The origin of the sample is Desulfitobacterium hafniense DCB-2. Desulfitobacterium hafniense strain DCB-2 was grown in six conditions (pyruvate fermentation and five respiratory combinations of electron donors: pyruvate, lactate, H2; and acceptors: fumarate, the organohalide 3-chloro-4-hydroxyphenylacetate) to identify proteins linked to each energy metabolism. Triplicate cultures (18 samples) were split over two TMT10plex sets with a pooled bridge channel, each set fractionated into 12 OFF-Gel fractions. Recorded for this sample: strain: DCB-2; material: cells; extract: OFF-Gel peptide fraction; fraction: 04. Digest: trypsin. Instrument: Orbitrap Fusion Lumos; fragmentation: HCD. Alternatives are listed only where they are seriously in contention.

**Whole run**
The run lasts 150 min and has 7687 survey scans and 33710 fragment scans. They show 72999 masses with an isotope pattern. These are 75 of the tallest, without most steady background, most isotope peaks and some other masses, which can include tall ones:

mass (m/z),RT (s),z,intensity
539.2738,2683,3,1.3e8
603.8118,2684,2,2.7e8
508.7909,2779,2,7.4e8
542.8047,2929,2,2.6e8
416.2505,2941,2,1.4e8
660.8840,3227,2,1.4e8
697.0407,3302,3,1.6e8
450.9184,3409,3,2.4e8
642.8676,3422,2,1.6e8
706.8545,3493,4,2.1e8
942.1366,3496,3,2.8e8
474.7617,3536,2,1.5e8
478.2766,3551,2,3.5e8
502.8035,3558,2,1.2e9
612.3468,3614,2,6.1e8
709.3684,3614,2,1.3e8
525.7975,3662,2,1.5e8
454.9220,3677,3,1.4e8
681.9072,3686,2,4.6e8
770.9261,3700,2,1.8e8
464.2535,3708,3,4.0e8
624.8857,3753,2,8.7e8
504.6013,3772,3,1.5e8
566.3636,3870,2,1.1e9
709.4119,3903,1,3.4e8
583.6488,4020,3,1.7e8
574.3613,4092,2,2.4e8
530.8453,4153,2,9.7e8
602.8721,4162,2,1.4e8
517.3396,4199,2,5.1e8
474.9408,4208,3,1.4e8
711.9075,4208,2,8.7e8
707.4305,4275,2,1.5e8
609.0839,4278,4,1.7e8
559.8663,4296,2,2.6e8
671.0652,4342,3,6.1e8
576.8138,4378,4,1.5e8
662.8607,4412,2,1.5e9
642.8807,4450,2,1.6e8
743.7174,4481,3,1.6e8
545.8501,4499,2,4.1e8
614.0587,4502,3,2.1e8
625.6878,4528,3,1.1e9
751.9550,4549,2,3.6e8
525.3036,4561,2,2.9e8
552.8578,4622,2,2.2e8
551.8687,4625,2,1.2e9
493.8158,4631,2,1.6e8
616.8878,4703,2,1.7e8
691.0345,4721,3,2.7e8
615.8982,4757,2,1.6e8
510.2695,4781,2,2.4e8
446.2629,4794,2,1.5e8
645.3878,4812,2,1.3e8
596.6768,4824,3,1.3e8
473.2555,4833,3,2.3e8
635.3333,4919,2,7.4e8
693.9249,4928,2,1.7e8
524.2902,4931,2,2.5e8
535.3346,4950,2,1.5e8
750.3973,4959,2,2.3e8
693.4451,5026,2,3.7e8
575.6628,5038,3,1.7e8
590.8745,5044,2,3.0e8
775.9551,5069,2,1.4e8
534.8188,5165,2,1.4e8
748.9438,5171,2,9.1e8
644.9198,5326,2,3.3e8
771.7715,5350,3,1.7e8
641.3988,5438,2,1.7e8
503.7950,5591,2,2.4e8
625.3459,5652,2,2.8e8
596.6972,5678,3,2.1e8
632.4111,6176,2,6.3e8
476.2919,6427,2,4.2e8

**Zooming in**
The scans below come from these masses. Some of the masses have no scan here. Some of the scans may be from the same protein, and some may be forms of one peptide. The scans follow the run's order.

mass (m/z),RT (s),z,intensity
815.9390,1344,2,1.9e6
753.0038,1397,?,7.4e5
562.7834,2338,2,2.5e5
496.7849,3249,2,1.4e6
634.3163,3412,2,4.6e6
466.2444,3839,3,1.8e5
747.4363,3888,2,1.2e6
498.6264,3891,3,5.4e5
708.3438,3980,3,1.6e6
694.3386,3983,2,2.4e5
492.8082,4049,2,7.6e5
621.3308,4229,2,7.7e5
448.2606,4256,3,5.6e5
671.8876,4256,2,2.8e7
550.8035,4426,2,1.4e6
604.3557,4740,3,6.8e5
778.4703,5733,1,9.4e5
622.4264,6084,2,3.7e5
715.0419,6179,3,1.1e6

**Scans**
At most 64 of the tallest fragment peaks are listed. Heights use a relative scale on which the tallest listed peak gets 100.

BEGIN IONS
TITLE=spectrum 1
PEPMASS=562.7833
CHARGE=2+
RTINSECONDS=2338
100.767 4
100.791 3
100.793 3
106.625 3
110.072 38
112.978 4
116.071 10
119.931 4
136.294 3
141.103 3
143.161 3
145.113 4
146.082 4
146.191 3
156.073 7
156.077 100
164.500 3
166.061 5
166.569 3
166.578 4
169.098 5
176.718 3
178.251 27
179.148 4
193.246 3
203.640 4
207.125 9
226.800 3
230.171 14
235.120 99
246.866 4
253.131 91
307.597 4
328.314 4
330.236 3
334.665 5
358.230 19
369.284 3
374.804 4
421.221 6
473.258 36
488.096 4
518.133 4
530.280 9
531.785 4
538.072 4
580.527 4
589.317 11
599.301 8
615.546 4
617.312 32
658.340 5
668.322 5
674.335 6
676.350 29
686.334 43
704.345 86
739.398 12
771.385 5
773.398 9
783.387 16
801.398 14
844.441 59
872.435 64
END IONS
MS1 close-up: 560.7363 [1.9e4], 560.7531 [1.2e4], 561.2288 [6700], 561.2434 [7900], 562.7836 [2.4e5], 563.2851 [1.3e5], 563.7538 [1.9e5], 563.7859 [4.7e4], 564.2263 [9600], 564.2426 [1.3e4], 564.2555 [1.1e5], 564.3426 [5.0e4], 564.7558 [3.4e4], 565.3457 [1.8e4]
Sequences that fit:
1. (+229.16)-QDGSSPAPH (confidence 99%)
Protein: Carboxymuconolactone decarboxylase (Dhaf_3400, B8FPI6)
Assigned peaks: y(1)+ (156.077) | y(2)+ (253.131) | y(4)+ (421.221) | b(1)+ (358.230) | b(2)+ (473.258) | b(3)+ (530.280) | b(4)+ (617.312) | b(5)+ (704.345) | b(6)+ (801.398) | b(7)+ (872.435) | y(2)-H2O+ (235.120) | b(4)-H2O+ (599.301) | b(5)-H2O+ (686.334) | b(6)-H2O+ (783.387) | a(1)+ (330.236) | a(4)+ (589.317) | a(5)+ (676.350) | a(6)+ (773.398) | a(7)+ (844.441) | internal-PA-CO (141.103) | internal-PA (169.098) | imm H (110.072) | intact tag (230.171)

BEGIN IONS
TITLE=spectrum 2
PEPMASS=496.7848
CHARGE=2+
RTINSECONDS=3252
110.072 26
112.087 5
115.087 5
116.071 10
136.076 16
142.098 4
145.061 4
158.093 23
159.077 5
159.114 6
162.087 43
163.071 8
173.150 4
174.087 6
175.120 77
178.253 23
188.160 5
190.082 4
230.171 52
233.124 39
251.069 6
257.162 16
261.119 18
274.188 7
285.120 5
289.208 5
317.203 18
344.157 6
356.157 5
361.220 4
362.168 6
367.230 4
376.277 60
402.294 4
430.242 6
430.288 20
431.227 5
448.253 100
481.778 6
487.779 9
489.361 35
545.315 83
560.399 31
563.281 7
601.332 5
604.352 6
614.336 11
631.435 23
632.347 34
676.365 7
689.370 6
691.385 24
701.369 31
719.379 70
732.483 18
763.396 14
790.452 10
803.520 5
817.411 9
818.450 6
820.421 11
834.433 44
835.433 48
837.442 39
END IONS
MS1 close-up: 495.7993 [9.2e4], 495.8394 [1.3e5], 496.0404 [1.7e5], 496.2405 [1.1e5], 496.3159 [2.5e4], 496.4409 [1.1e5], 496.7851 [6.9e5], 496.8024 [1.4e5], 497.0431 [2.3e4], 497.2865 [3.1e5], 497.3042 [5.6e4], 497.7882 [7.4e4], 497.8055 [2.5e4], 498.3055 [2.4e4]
Sequences that fit:
1. (+229.16)-SLDSSVR (confidence 99%)
Protein: Flagellar hook-associated protein 1 (flgK, B8FTW0)
Assigned peaks: y(1)+ (175.120) | y(2)+ (274.188) | y(3)+ (361.220) | y(4)+ (448.253) | y(5)+ (563.281) | y(6)+ (676.365) | b(1)+ (317.203) | b(2)+ (430.288) | b(3)+ (545.315) | b(4)+ (632.347) | b(5)+ (719.379) | b(6)+ (818.450) | y(1)-NH3+ (158.093) | y(2)-NH3+ (257.162) | y(4)-H2O+ (430.242) | y(4)-NH3+ (431.227) | b(4)-H2O+ (614.336) | b(5)-H2O+ (701.369) | a(1)+ (289.208) | a(2)+ (402.294) | a(4)+ (604.352) | a(5)+ (691.385) | a(6)+ (790.452) | parent-H2O++ (487.779) | imm R-NH3 (112.087) | intact tag (230.171)

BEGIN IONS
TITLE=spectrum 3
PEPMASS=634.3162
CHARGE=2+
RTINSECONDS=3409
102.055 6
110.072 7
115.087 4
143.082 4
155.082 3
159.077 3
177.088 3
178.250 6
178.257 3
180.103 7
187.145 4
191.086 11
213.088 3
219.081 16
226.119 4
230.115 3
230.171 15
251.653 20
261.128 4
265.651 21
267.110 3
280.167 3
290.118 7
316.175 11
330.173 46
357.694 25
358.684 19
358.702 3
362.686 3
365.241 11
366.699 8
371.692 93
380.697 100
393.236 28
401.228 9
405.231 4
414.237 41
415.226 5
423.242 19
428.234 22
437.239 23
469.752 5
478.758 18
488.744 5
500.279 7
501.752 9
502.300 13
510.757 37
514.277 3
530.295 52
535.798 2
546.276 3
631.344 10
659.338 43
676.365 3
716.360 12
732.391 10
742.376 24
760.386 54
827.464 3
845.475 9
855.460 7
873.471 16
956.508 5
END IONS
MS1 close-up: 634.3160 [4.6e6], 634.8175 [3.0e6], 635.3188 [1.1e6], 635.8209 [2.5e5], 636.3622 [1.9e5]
Sequences that fit:
1. (+229.16)-YHETIM(+15.99)AAS (confidence 99%)
Protein: Hydrogenase (NiFe) small subunit HydA (Dhaf_2743, B8FWF7)
Assigned peaks: y(2)+ (177.088) | b(1)+ (393.236) | b(2)+ (530.295) | b(3)+ (659.338) | b(4)+ (760.386) | b(4)++ (380.697) | b(5)+ (873.471) | b(5)++ (437.239) | b(6)++ (510.757) | b(7)++ (546.276) | y(2)-H2O+ (159.077) | y(3)-H2O+ (230.115) | b(4)-H2O+ (742.376) | b(4)-H2O++ (371.692) | b(5)-H2O+ (855.460) | b(5)-H2O++ (428.234) | b(6)-CH4SO+ (956.508) | b(6)-H2O++ (501.752) | a(1)+ (365.241) | a(2)+ (502.300) | a(3)+ (631.344) | a(4)+ (732.391) | a(5)+ (845.475) | internal-AA-CO (115.087) | internal-AA (143.082) | internal-M(+15.99)A-CO (191.086) | internal-M(+15.99)A (219.081) | internal-IM(+15.99) (261.128) | internal-HE (267.110) | internal-M(+15.99)AA (290.118) | imm E (102.055) | imm H (110.072) | intact tag (230.171)

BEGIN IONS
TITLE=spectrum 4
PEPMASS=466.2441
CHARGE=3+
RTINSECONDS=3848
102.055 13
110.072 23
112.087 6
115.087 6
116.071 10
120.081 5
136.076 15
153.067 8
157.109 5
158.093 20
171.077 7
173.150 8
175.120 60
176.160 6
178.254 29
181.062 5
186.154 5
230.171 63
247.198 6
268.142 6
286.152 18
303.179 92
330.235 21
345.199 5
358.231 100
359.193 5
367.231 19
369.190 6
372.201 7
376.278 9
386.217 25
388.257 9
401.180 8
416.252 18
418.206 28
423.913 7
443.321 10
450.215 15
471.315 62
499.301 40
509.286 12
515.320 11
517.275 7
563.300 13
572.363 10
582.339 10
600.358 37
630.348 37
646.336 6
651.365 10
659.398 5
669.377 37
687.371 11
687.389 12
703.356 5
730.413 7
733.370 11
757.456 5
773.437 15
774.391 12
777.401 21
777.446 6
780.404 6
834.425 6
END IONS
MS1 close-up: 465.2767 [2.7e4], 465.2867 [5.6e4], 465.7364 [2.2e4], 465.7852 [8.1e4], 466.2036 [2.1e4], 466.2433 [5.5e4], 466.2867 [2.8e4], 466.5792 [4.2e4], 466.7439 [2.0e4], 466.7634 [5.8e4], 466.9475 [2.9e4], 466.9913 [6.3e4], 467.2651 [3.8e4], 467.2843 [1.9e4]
Sequences that fit:
1. (+229.16)-QLESM(+15.99)LM(+15.99)QR (confidence 99%)
Protein: Protein translocase subunit SecY (secY, B8G1Y6)
Assigned peaks: y(1)+ (175.120) | y(2)+ (303.179) | y(3)+ (450.215) | y(4)+ (563.300) | b(1)+ (358.231) | b(2)+ (471.315) | b(3)+ (600.358) | b(4)+ (687.389) | b(5)+ (834.425) | y(1)-H2O+ (157.109) | y(1)-NH3+ (158.093) | y(2)-NH3+ (286.152) | y(3)-CH4SO+ (386.217) | y(4)-CH4SO+ (499.301) | y(5)-CH4SO+ (646.336) | y(6)-CH4SO+ (733.370) | b(4)-H2O+ (669.377) | a(1)+ (330.235) | a(2)+ (443.321) | a(3)+ (572.363) | a(4)+ (659.398) | imm E (102.055) | imm R-NH3 (112.087) | intact tag (230.171)

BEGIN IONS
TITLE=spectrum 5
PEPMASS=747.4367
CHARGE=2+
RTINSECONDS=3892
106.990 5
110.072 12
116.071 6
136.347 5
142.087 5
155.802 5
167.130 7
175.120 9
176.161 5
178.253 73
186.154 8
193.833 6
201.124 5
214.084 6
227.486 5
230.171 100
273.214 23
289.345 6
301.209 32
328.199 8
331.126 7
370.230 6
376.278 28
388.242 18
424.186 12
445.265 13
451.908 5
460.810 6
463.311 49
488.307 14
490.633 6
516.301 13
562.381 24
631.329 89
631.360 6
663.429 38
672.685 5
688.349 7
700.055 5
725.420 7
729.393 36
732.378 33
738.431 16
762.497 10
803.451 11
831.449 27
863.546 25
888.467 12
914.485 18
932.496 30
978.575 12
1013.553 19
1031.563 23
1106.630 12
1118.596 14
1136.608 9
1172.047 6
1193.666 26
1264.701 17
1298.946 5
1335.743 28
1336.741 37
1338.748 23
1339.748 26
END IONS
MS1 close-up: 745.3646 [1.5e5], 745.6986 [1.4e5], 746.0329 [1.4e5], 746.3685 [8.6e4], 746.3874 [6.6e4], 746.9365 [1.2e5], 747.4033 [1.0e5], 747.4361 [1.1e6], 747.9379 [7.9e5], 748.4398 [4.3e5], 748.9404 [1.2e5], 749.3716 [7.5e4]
Sequences that fit:
1. (+229.16)-ASGADTVTVSK(+229.16) (confidence 99%)
Protein: Helicase domain protein (Dhaf_0637, B8FV56)
Assigned peaks: y(1)+ (376.278) | y(2)+ (463.311) | y(3)+ (562.381) | y(4)+ (663.429) | y(5)+ (762.497) | y(6)+ (863.546) | y(7)+ (978.575) | y(9)+ (1106.630) | y(10)+ (1193.666) | b(1)+ (301.209) | b(2)+ (388.242) | b(3)+ (445.265) | b(4)+ (516.301) | b(5)+ (631.329) | b(6)+ (732.378) | b(7)+ (831.449) | b(8)+ (932.496) | b(9)+ (1031.563) | b(10)+ (1118.596) | b(2)-H2O+ (370.230) | b(8)-H2O+ (914.485) | b(9)-H2O+ (1013.553) | a(1)+ (273.214) | a(4)+ (488.307) | a(7)+ (803.451) | parent-H2O++ (738.431) | internal-TV (201.124) | internal-SGAD (331.126) | intact tag (230.171)

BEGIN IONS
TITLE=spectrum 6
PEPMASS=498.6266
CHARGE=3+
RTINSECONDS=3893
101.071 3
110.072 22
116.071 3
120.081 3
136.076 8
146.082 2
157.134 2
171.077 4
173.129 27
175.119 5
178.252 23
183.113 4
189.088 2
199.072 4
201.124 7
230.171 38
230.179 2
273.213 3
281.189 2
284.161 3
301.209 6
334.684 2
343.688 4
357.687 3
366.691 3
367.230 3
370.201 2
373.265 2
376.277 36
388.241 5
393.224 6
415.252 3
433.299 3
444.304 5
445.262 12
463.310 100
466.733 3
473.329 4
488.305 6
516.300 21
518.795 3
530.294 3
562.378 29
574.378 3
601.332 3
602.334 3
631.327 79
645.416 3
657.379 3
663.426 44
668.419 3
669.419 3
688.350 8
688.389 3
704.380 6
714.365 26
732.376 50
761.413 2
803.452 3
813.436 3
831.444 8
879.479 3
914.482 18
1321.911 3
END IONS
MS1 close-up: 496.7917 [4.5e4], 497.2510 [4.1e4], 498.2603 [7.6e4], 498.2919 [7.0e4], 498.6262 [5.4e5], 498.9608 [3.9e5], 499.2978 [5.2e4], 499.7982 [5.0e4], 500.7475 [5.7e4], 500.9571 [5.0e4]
Same neutral mass as scan 5, in a different charge state and at about the same time. Recurring here: that scan's b(4)+, b(5)+, b(6)+, b(7)+, y(1)+, y(2)+, y(3)+ and y(4)+.
Sequences that fit:
1. (+229.16)-ASGADTVTVSK(+229.16) (confidence 99%)
Protein: Helicase domain protein (Dhaf_0637, B8FV56)
Assigned peaks: y(1)+ (376.277) | y(2)+ (463.310) | y(3)+ (562.378) | y(4)+ (663.426) | b(1)+ (301.209) | b(2)+ (388.241) | b(3)+ (445.262) | b(4)+ (516.300) | b(5)+ (631.327) | b(6)+ (732.376) | b(7)+ (831.444) | y(4)-H2O+ (645.416) | b(6)-H2O+ (714.365) | b(7)-H2O+ (813.436) | b(8)-H2O+ (914.482) | a(1)+ (273.213) | a(4)+ (488.305) | a(6)+ (704.380) | a(7)+ (803.452) | internal-TV-CO (173.129) | internal-TV-H2O (183.113) | internal-TV (201.124) | intact tag (230.171)

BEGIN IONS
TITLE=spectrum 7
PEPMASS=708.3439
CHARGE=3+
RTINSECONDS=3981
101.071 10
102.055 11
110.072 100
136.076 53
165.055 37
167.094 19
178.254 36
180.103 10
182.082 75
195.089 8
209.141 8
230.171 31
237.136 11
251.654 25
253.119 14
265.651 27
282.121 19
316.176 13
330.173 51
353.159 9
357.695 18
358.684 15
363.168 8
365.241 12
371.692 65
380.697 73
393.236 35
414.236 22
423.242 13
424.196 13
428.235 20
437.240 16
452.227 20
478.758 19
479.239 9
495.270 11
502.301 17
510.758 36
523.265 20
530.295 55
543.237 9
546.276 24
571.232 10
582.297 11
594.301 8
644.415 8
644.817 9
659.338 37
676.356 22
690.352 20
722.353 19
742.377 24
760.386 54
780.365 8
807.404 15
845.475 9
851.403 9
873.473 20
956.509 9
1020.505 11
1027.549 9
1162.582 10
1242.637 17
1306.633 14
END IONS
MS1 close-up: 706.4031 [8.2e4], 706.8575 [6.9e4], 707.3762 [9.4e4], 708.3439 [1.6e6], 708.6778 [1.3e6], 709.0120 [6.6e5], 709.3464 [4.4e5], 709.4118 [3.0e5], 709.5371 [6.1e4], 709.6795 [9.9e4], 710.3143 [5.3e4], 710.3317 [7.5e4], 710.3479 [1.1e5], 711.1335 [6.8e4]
Relative to scan 3, this peptide measures about 855.39 Da heavier. Shared peaks include that scan's b(2)+, b(3)+, b(4)+, b(4)++, b(5)+, b(5)++, b(6)++ and b(7)++.
Sequences that fit:
1. (+229.16)-YHETIM(+15.99)AASGHVAEQAY (confidence 99%)
Protein: Hydrogenase (NiFe) small subunit HydA (Dhaf_2743, B8FWF7)
Assigned peaks: y(1)+ (182.082) | y(2)+ (253.119) | b(1)+ (393.236) | b(2)+ (530.295) | b(2)++ (265.651) | b(3)+ (659.338) | b(3)++ (330.173) | b(4)+ (760.386) | b(4)++ (380.697) | b(5)+ (873.473) | b(5)++ (437.240) | b(6)+ (1020.505) | b(6)++ (510.758) | b(7)++ (546.276) | b(8)+ (1162.582) | b(10)+ (1306.633) | b(11)++ (722.353) | b(13)++ (807.404) | y(3)-H2O+ (363.168) | b(4)-H2O+ (742.377) | b(4)-H2O++ (371.692) | b(5)-H2O++ (428.235) | b(6)-CH4SO+ (956.509) | b(7)-CH4SO+ (1027.549) | b(10)-CH4SO+ (1242.637) | b(10)-H2O++ (644.817) | a(1)+ (365.241) | a(2)+ (502.301) | a(5)+ (845.475) | internal-GH-CO (167.094) | internal-GH (195.089) | internal-HV-CO (209.141) | internal-HV (237.136) | internal-SGH (282.121) | internal-ASGH (353.159) | imm Q (101.071) | imm E (102.055) | imm H (110.072) | imm Y (136.076) | intact tag (230.171)

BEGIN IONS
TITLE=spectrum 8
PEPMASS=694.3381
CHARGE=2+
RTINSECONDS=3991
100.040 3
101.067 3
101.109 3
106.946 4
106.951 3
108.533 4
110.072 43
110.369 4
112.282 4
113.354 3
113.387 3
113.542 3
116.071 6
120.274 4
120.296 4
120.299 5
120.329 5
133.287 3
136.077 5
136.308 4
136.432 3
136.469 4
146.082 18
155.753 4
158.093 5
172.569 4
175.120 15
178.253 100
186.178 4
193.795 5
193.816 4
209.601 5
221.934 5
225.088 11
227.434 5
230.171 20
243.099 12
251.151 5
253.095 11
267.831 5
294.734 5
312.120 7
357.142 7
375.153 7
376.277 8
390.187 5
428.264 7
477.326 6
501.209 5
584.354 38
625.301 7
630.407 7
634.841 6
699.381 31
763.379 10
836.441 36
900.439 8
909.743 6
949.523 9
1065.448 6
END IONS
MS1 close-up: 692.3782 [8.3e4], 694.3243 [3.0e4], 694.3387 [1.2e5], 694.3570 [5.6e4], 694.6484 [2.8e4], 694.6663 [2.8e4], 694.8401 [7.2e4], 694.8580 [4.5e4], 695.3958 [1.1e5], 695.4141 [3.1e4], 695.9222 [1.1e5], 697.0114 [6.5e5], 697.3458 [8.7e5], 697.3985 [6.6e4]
Sequences that fit: no peptide assigned

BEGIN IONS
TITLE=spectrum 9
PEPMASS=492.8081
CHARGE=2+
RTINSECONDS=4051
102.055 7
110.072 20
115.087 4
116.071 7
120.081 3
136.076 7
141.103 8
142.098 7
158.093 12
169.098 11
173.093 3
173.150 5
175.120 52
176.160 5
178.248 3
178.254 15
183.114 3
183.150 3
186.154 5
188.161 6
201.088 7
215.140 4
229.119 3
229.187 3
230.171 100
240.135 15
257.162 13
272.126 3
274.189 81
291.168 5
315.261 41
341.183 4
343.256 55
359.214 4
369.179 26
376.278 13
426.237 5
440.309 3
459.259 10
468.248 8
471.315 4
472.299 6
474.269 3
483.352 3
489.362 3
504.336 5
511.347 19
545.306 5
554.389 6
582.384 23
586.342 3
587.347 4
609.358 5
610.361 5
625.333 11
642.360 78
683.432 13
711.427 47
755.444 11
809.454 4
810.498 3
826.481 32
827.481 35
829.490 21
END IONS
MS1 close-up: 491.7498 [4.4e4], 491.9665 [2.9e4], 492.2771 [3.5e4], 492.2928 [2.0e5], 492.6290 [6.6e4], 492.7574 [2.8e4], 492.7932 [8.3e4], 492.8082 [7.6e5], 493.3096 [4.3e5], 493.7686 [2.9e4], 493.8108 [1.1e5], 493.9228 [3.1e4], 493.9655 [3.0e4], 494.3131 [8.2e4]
Sequences that fit:
1. (+229.16)-LPAAEVR (confidence 99%)
Protein: Putative RNA methylase (Dhaf_3242, B8G1K8)
Assigned peaks: y(1)+ (175.120) | y(2)+ (274.189) | y(4)+ (474.269) | y(5)+ (545.306) | y(6)+ (642.360) | b(1)+ (343.256) | b(2)+ (440.309) | b(3)+ (511.347) | b(4)+ (582.384) | b(5)+ (711.427) | b(6)+ (810.498) | y(1)-NH3+ (158.093) | y(2)-NH3+ (257.162) | y(6)-NH3+ (625.333) | a(1)+ (315.261) | a(3)+ (483.352) | a(4)+ (554.389) | a(5)+ (683.432) | internal-PA-CO (141.103) | internal-PA (169.098) | internal-AE-CO (173.093) | internal-AE (201.088) | internal-EV (229.119) | internal-PAA (240.135) | internal-AAE (272.126) | internal-PAAE (369.179) | internal-PAAEV (468.248) | imm E (102.055) | intact tag (230.171)

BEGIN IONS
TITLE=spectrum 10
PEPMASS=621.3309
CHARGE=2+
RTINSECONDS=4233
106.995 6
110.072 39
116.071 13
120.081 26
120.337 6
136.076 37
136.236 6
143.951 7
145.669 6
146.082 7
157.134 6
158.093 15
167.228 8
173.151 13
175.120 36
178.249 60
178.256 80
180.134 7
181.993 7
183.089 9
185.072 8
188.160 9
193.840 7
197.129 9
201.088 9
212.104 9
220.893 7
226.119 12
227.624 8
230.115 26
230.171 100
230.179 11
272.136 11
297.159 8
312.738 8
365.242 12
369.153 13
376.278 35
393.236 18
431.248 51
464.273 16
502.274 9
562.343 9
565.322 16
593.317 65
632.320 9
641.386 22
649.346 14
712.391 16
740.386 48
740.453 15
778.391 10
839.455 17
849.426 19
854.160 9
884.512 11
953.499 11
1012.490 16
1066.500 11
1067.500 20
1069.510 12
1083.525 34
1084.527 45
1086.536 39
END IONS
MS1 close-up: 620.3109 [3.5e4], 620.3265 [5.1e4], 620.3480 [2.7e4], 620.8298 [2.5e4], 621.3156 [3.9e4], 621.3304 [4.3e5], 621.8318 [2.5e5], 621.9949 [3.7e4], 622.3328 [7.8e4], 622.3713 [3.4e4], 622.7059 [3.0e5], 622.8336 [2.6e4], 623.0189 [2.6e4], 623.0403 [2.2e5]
Sequences that fit:
1. (+229.16)-YAEFVNNR (confidence 99%)
Protein: Alkyl hydroperoxide reductase F subunit (Dhaf_0477, B8FTZ5)
Assigned peaks: y(1)+ (175.120) | y(4)+ (502.274) | y(5)+ (649.346) | y(6)+ (778.391) | y(7)+ (849.426) | b(1)+ (393.236) | b(2)+ (464.273) | b(3)+ (593.317) | b(4)+ (740.386) | b(5)+ (839.455) | b(6)+ (953.499) | y(1)-NH3+ (158.093) | y(2)-NH3+ (272.136) | y(5)-NH3+ (632.320) | a(1)+ (365.242) | a(3)+ (565.322) | a(4)+ (712.391) | imm F (120.081) | imm Y (136.076) | intact tag (230.171)

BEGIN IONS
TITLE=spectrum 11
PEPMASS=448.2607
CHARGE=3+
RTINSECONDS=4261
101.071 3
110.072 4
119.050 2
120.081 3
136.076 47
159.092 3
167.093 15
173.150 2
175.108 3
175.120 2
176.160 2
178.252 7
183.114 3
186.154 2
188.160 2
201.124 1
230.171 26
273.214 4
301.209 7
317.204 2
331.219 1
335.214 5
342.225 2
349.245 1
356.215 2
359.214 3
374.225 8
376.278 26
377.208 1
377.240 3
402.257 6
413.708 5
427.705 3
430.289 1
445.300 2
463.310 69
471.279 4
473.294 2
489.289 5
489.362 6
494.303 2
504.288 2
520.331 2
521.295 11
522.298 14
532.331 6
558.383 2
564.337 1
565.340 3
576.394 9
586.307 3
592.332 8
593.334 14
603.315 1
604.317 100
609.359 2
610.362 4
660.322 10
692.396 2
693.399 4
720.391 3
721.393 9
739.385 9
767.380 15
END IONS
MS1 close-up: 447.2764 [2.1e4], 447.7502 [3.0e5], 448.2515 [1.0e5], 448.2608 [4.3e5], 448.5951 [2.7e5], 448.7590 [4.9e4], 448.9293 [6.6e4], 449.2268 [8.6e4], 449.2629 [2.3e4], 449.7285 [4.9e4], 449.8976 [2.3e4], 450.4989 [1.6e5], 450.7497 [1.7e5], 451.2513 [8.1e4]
Sequences that fit:
1. (+229.16)-ATSDYLSK(+229.16) (confidence 99%)
Protein: Protein translocase subunit SecY (secY, B8G1Y6)
Assigned peaks: y(1)+ (376.278) | y(2)+ (463.310) | y(3)+ (576.394) | b(1)+ (301.209) | b(2)+ (402.257) | b(3)+ (489.289) | b(4)+ (604.317) | b(5)+ (767.380) | y(2)-H2O+ (445.300) | y(3)-H2O+ (558.383) | b(3)-H2O+ (471.279) | b(4)-H2O+ (586.307) | a(1)+ (273.214) | a(5)+ (739.385) | internal-LS-H2O (183.114) | internal-LS (201.124) | imm Y (136.076) | intact tag (230.171)

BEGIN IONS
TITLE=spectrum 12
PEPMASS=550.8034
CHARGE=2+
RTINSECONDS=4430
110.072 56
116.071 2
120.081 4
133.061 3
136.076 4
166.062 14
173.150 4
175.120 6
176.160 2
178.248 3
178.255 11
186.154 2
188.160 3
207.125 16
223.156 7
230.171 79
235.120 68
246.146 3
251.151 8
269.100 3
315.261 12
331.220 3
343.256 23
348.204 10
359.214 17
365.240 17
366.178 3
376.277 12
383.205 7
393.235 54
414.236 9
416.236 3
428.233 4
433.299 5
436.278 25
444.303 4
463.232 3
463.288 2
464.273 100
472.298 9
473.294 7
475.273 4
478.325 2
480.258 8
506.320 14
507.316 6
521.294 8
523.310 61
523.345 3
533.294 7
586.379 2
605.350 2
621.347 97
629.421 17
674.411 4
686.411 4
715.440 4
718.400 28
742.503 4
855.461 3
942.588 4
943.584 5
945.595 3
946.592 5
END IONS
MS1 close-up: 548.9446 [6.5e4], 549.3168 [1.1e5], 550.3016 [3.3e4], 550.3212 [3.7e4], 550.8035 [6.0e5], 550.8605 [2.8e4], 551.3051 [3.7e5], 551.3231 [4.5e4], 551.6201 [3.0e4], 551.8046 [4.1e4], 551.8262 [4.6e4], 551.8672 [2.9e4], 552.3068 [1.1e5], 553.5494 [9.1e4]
Sequences that fit:
1. (+229.16)-IYDPHIN (confidence 98%)
Protein: Pyruvate kinase (Dhaf_2755, B8FWG8)
Assigned peaks: y(1)+ (133.061) | y(2)+ (246.146) | y(3)+ (383.205) | y(4)+ (480.258) | b(1)+ (343.256) | b(2)+ (506.320) | b(3)+ (621.347) | b(4)+ (718.400) | b(5)+ (855.461) | b(5)++ (428.233) | y(3)-NH3+ (366.178) | y(4)-NH3+ (463.232) | a(1)+ (315.261) | a(2)+ (478.325) | internal-PHI (348.204) | imm H (110.072) | imm Y (136.076) | intact tag (230.171)

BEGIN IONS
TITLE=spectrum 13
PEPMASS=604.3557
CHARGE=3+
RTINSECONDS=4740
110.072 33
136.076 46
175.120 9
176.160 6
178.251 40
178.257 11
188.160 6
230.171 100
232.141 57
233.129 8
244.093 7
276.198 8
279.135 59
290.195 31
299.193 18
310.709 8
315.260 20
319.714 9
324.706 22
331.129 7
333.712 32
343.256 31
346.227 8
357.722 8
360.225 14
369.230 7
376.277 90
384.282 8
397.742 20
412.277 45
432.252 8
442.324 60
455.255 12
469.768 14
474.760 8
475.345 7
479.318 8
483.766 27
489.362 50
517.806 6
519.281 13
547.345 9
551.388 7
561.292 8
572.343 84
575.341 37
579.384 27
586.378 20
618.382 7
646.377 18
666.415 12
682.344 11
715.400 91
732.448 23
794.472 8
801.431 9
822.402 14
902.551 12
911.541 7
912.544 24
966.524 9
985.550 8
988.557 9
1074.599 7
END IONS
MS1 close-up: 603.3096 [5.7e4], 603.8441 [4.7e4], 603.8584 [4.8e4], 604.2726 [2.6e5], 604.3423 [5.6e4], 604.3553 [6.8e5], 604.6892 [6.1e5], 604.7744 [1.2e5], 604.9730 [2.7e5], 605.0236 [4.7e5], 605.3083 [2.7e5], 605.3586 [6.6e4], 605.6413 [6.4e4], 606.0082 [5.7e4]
Sequences that fit:
1. (+229.16)-LVHSAGN(+0.98)GLQDIK(+229.16) (confidence 99%)
Protein: Putative cell wall binding repeat 2-containing protein (Dhaf_2312, B8FTA9)
Assigned peaks: y(1)+ (376.277) | y(2)+ (489.362) | y(4)+ (732.448) | y(6)+ (902.551) | y(8)+ (1074.599) | b(1)+ (343.256) | b(2)+ (442.324) | b(3)+ (579.384) | b(3)++ (290.195) | b(4)+ (666.415) | b(4)++ (333.712) | b(5)++ (369.230) | b(6)+ (794.472) | b(6)++ (397.742) | b(7)++ (455.255) | b(8)+ (966.524) | b(8)++ (483.766) | y(3)-H2O+ (586.378) | y(4)-H2O++ (357.722) | b(4)-H2O++ (324.706) | b(5)-H2O++ (360.225) | b(8)-H2O++ (474.760) | a(1)+ (315.260) | a(3)+ (551.388) | internal-QD (244.093) | internal-SAGN(+0.98) (331.129) | imm H (110.072) | intact tag (230.171)

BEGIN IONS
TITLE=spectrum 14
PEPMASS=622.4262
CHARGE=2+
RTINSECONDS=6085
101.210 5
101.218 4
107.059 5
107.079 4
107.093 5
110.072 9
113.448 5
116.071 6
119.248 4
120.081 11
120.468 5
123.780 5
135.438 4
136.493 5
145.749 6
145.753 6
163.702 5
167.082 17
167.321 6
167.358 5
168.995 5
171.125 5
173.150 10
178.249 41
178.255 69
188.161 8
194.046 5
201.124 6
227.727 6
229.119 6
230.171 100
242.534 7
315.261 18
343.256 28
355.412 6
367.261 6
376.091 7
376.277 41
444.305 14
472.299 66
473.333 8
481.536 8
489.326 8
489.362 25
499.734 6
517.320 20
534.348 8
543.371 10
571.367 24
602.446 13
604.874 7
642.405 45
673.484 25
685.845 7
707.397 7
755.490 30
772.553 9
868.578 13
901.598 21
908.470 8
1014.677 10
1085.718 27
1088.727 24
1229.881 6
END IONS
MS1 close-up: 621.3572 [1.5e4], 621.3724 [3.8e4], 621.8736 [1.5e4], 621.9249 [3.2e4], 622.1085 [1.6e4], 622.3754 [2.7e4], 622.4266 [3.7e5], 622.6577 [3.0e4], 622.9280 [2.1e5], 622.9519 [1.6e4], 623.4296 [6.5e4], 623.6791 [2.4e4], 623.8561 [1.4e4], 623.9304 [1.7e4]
Sequences that fit:
1. (+229.16)-IEVALLK(+229.16) (confidence 99%)
Protein: Putative RNA methylase (Dhaf_3242, B8G1K8)
Assigned peaks: y(1)+ (376.277) | y(2)+ (489.362) | y(3)+ (602.446) | y(4)+ (673.484) | y(5)+ (772.553) | y(6)+ (901.598) | b(1)+ (343.256) | b(2)+ (472.299) | b(3)+ (571.367) | b(4)+ (642.405) | b(5)+ (755.490) | b(6)+ (868.578) | a(1)+ (315.261) | a(2)+ (444.305) | a(3)+ (543.371) | internal-EV-CO (201.124) | internal-EV (229.119) | intact tag (230.171)

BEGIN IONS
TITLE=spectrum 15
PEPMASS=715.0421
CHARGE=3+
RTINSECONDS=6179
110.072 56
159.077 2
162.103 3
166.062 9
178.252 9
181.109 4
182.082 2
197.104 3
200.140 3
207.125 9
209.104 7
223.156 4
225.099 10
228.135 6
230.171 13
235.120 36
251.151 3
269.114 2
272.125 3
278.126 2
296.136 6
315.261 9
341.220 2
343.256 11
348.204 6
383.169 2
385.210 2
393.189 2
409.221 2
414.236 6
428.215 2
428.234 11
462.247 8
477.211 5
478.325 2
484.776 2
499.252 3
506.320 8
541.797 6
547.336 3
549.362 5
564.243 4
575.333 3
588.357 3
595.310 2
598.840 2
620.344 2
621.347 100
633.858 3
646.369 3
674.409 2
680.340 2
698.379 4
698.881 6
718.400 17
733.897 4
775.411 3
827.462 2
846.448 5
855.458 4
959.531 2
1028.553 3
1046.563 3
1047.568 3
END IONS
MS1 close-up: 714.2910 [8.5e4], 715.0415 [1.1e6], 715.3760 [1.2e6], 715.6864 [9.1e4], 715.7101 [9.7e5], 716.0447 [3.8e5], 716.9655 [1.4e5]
Compared with scan 12, this peptide measures about 1042.51 Da heavier. The peaks in common include that scan's b(1)+, b(2)+, b(3)+, b(4)+, b(5)+ and b(5)++.
Sequences that fit:
1. (+229.16)-IYDPHINIAEAISHASY (confidence 99%)
Protein: Pyruvate kinase (Dhaf_2755, B8FWG8)
Assigned peaks: y(1)+ (182.082) | y(2)+ (269.114) | y(4)+ (477.211) | y(5)+ (564.243) | b(1)+ (343.256) | b(2)+ (506.320) | b(3)+ (621.347) | b(4)+ (718.400) | b(5)+ (855.458) | b(5)++ (428.234) | b(6)++ (484.776) | b(7)++ (541.797) | b(9)++ (633.858) | b(10)++ (698.379) | b(11)++ (733.897) | a(1)+ (315.261) | a(2)+ (478.325) | a(5)+ (827.462) | internal-AS (159.077) | internal-HA-CO (181.109) | internal-SH-CO (197.104) | internal-IN-CO (200.140) | internal-PH-CO (207.125) | internal-HA (209.104) | internal-HI-CO (223.156) | internal-SH (225.099) | internal-IN (228.135) | internal-PH (235.120) | internal-HI (251.151) | internal-AEA (272.125) | internal-SHA-H2O (278.126) | internal-SHA (296.136) | internal-INI (341.220) | internal-PHI (348.204) | internal-SHAS (383.169) | internal-IAEA (385.210) | internal-AISH (409.221) | internal-NIAE (428.215) | internal-PHIN (462.247) | internal-PHINI (575.333) | internal-PHINIA (646.369) | imm H (110.072) | intact tag (230.171) | b(10)++ isotope (698.881)

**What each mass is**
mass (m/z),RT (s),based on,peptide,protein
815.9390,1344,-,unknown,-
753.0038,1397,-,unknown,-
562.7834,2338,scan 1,(+229.16)-QDGSSPAPH,Carboxymuconolactone decarboxylase (B8FPI6)
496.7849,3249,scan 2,(+229.16)-SLDSSVR,flgK
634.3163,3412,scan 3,(+229.16)-YHETIM(+15.99)AAS,Hydrogenase (NiFe) small subunit HydA (B8FWF7)
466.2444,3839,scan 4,(+229.16)-QLESM(+15.99)LM(+15.99)QR,secY
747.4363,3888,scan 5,(+229.16)-ASGADTVTVSK(+229.16),Helicase domain protein (B8FV56)
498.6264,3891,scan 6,(+229.16)-ASGADTVTVSK(+229.16),Helicase domain protein (B8FV56)
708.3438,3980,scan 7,(+229.16)-YHETIM(+15.99)AASGHVAEQAY,Hydrogenase (NiFe) small subunit HydA (B8FWF7)
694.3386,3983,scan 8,unknown,-
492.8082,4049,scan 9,(+229.16)-LPAAEVR,Putative RNA methylase (B8G1K8)
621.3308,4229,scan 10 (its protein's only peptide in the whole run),(+229.16)-YAEFVNNR,Alkyl hydroperoxide reductase F subunit (B8FTZ5) (rests on one peptide)
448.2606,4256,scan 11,(+229.16)-ATSDYLSK(+229.16),secY
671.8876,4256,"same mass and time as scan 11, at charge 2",(+229.16)-ATSDYLSK(+229.16),secY
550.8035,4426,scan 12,(+229.16)-IYDPHIN,Pyruvate kinase (B8FWG8)
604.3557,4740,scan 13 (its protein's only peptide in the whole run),(+229.16)-LVHSAGN(+0.98)GLQDIK(+229.16),Putative cell wall binding repeat 2-containing protein (B8FTA9) (rests on one peptide)
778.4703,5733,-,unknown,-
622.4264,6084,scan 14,(+229.16)-IEVALLK(+229.16),Putative RNA methylase (B8G1K8)
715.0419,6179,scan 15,(+229.16)-IYDPHINIAEAISHASY,Pyruvate kinase (B8FWG8)

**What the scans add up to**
- Scans 3 and 7: 2 peptides of Hydrogenase (NiFe) small subunit HydA (Dhaf_2743, B8FWF7). These scans cover residues 86-102 of its 362 residues.
- Scans 4 and 11: 2 peptides of Protein translocase subunit SecY (secY, B8G1Y6). These scans cover residues 355-362 and 414-422 of its 429 residues.
- Scans 9 and 14: 2 peptides of Putative RNA methylase (Dhaf_3242, B8G1K8). These scans cover residues 140-146 and 286-292 of its 382 residues.
- Scans 12 and 15: 2 peptides of Pyruvate kinase (Dhaf_2755, B8FWG8). These scans cover residues 342-358 of its 577 residues.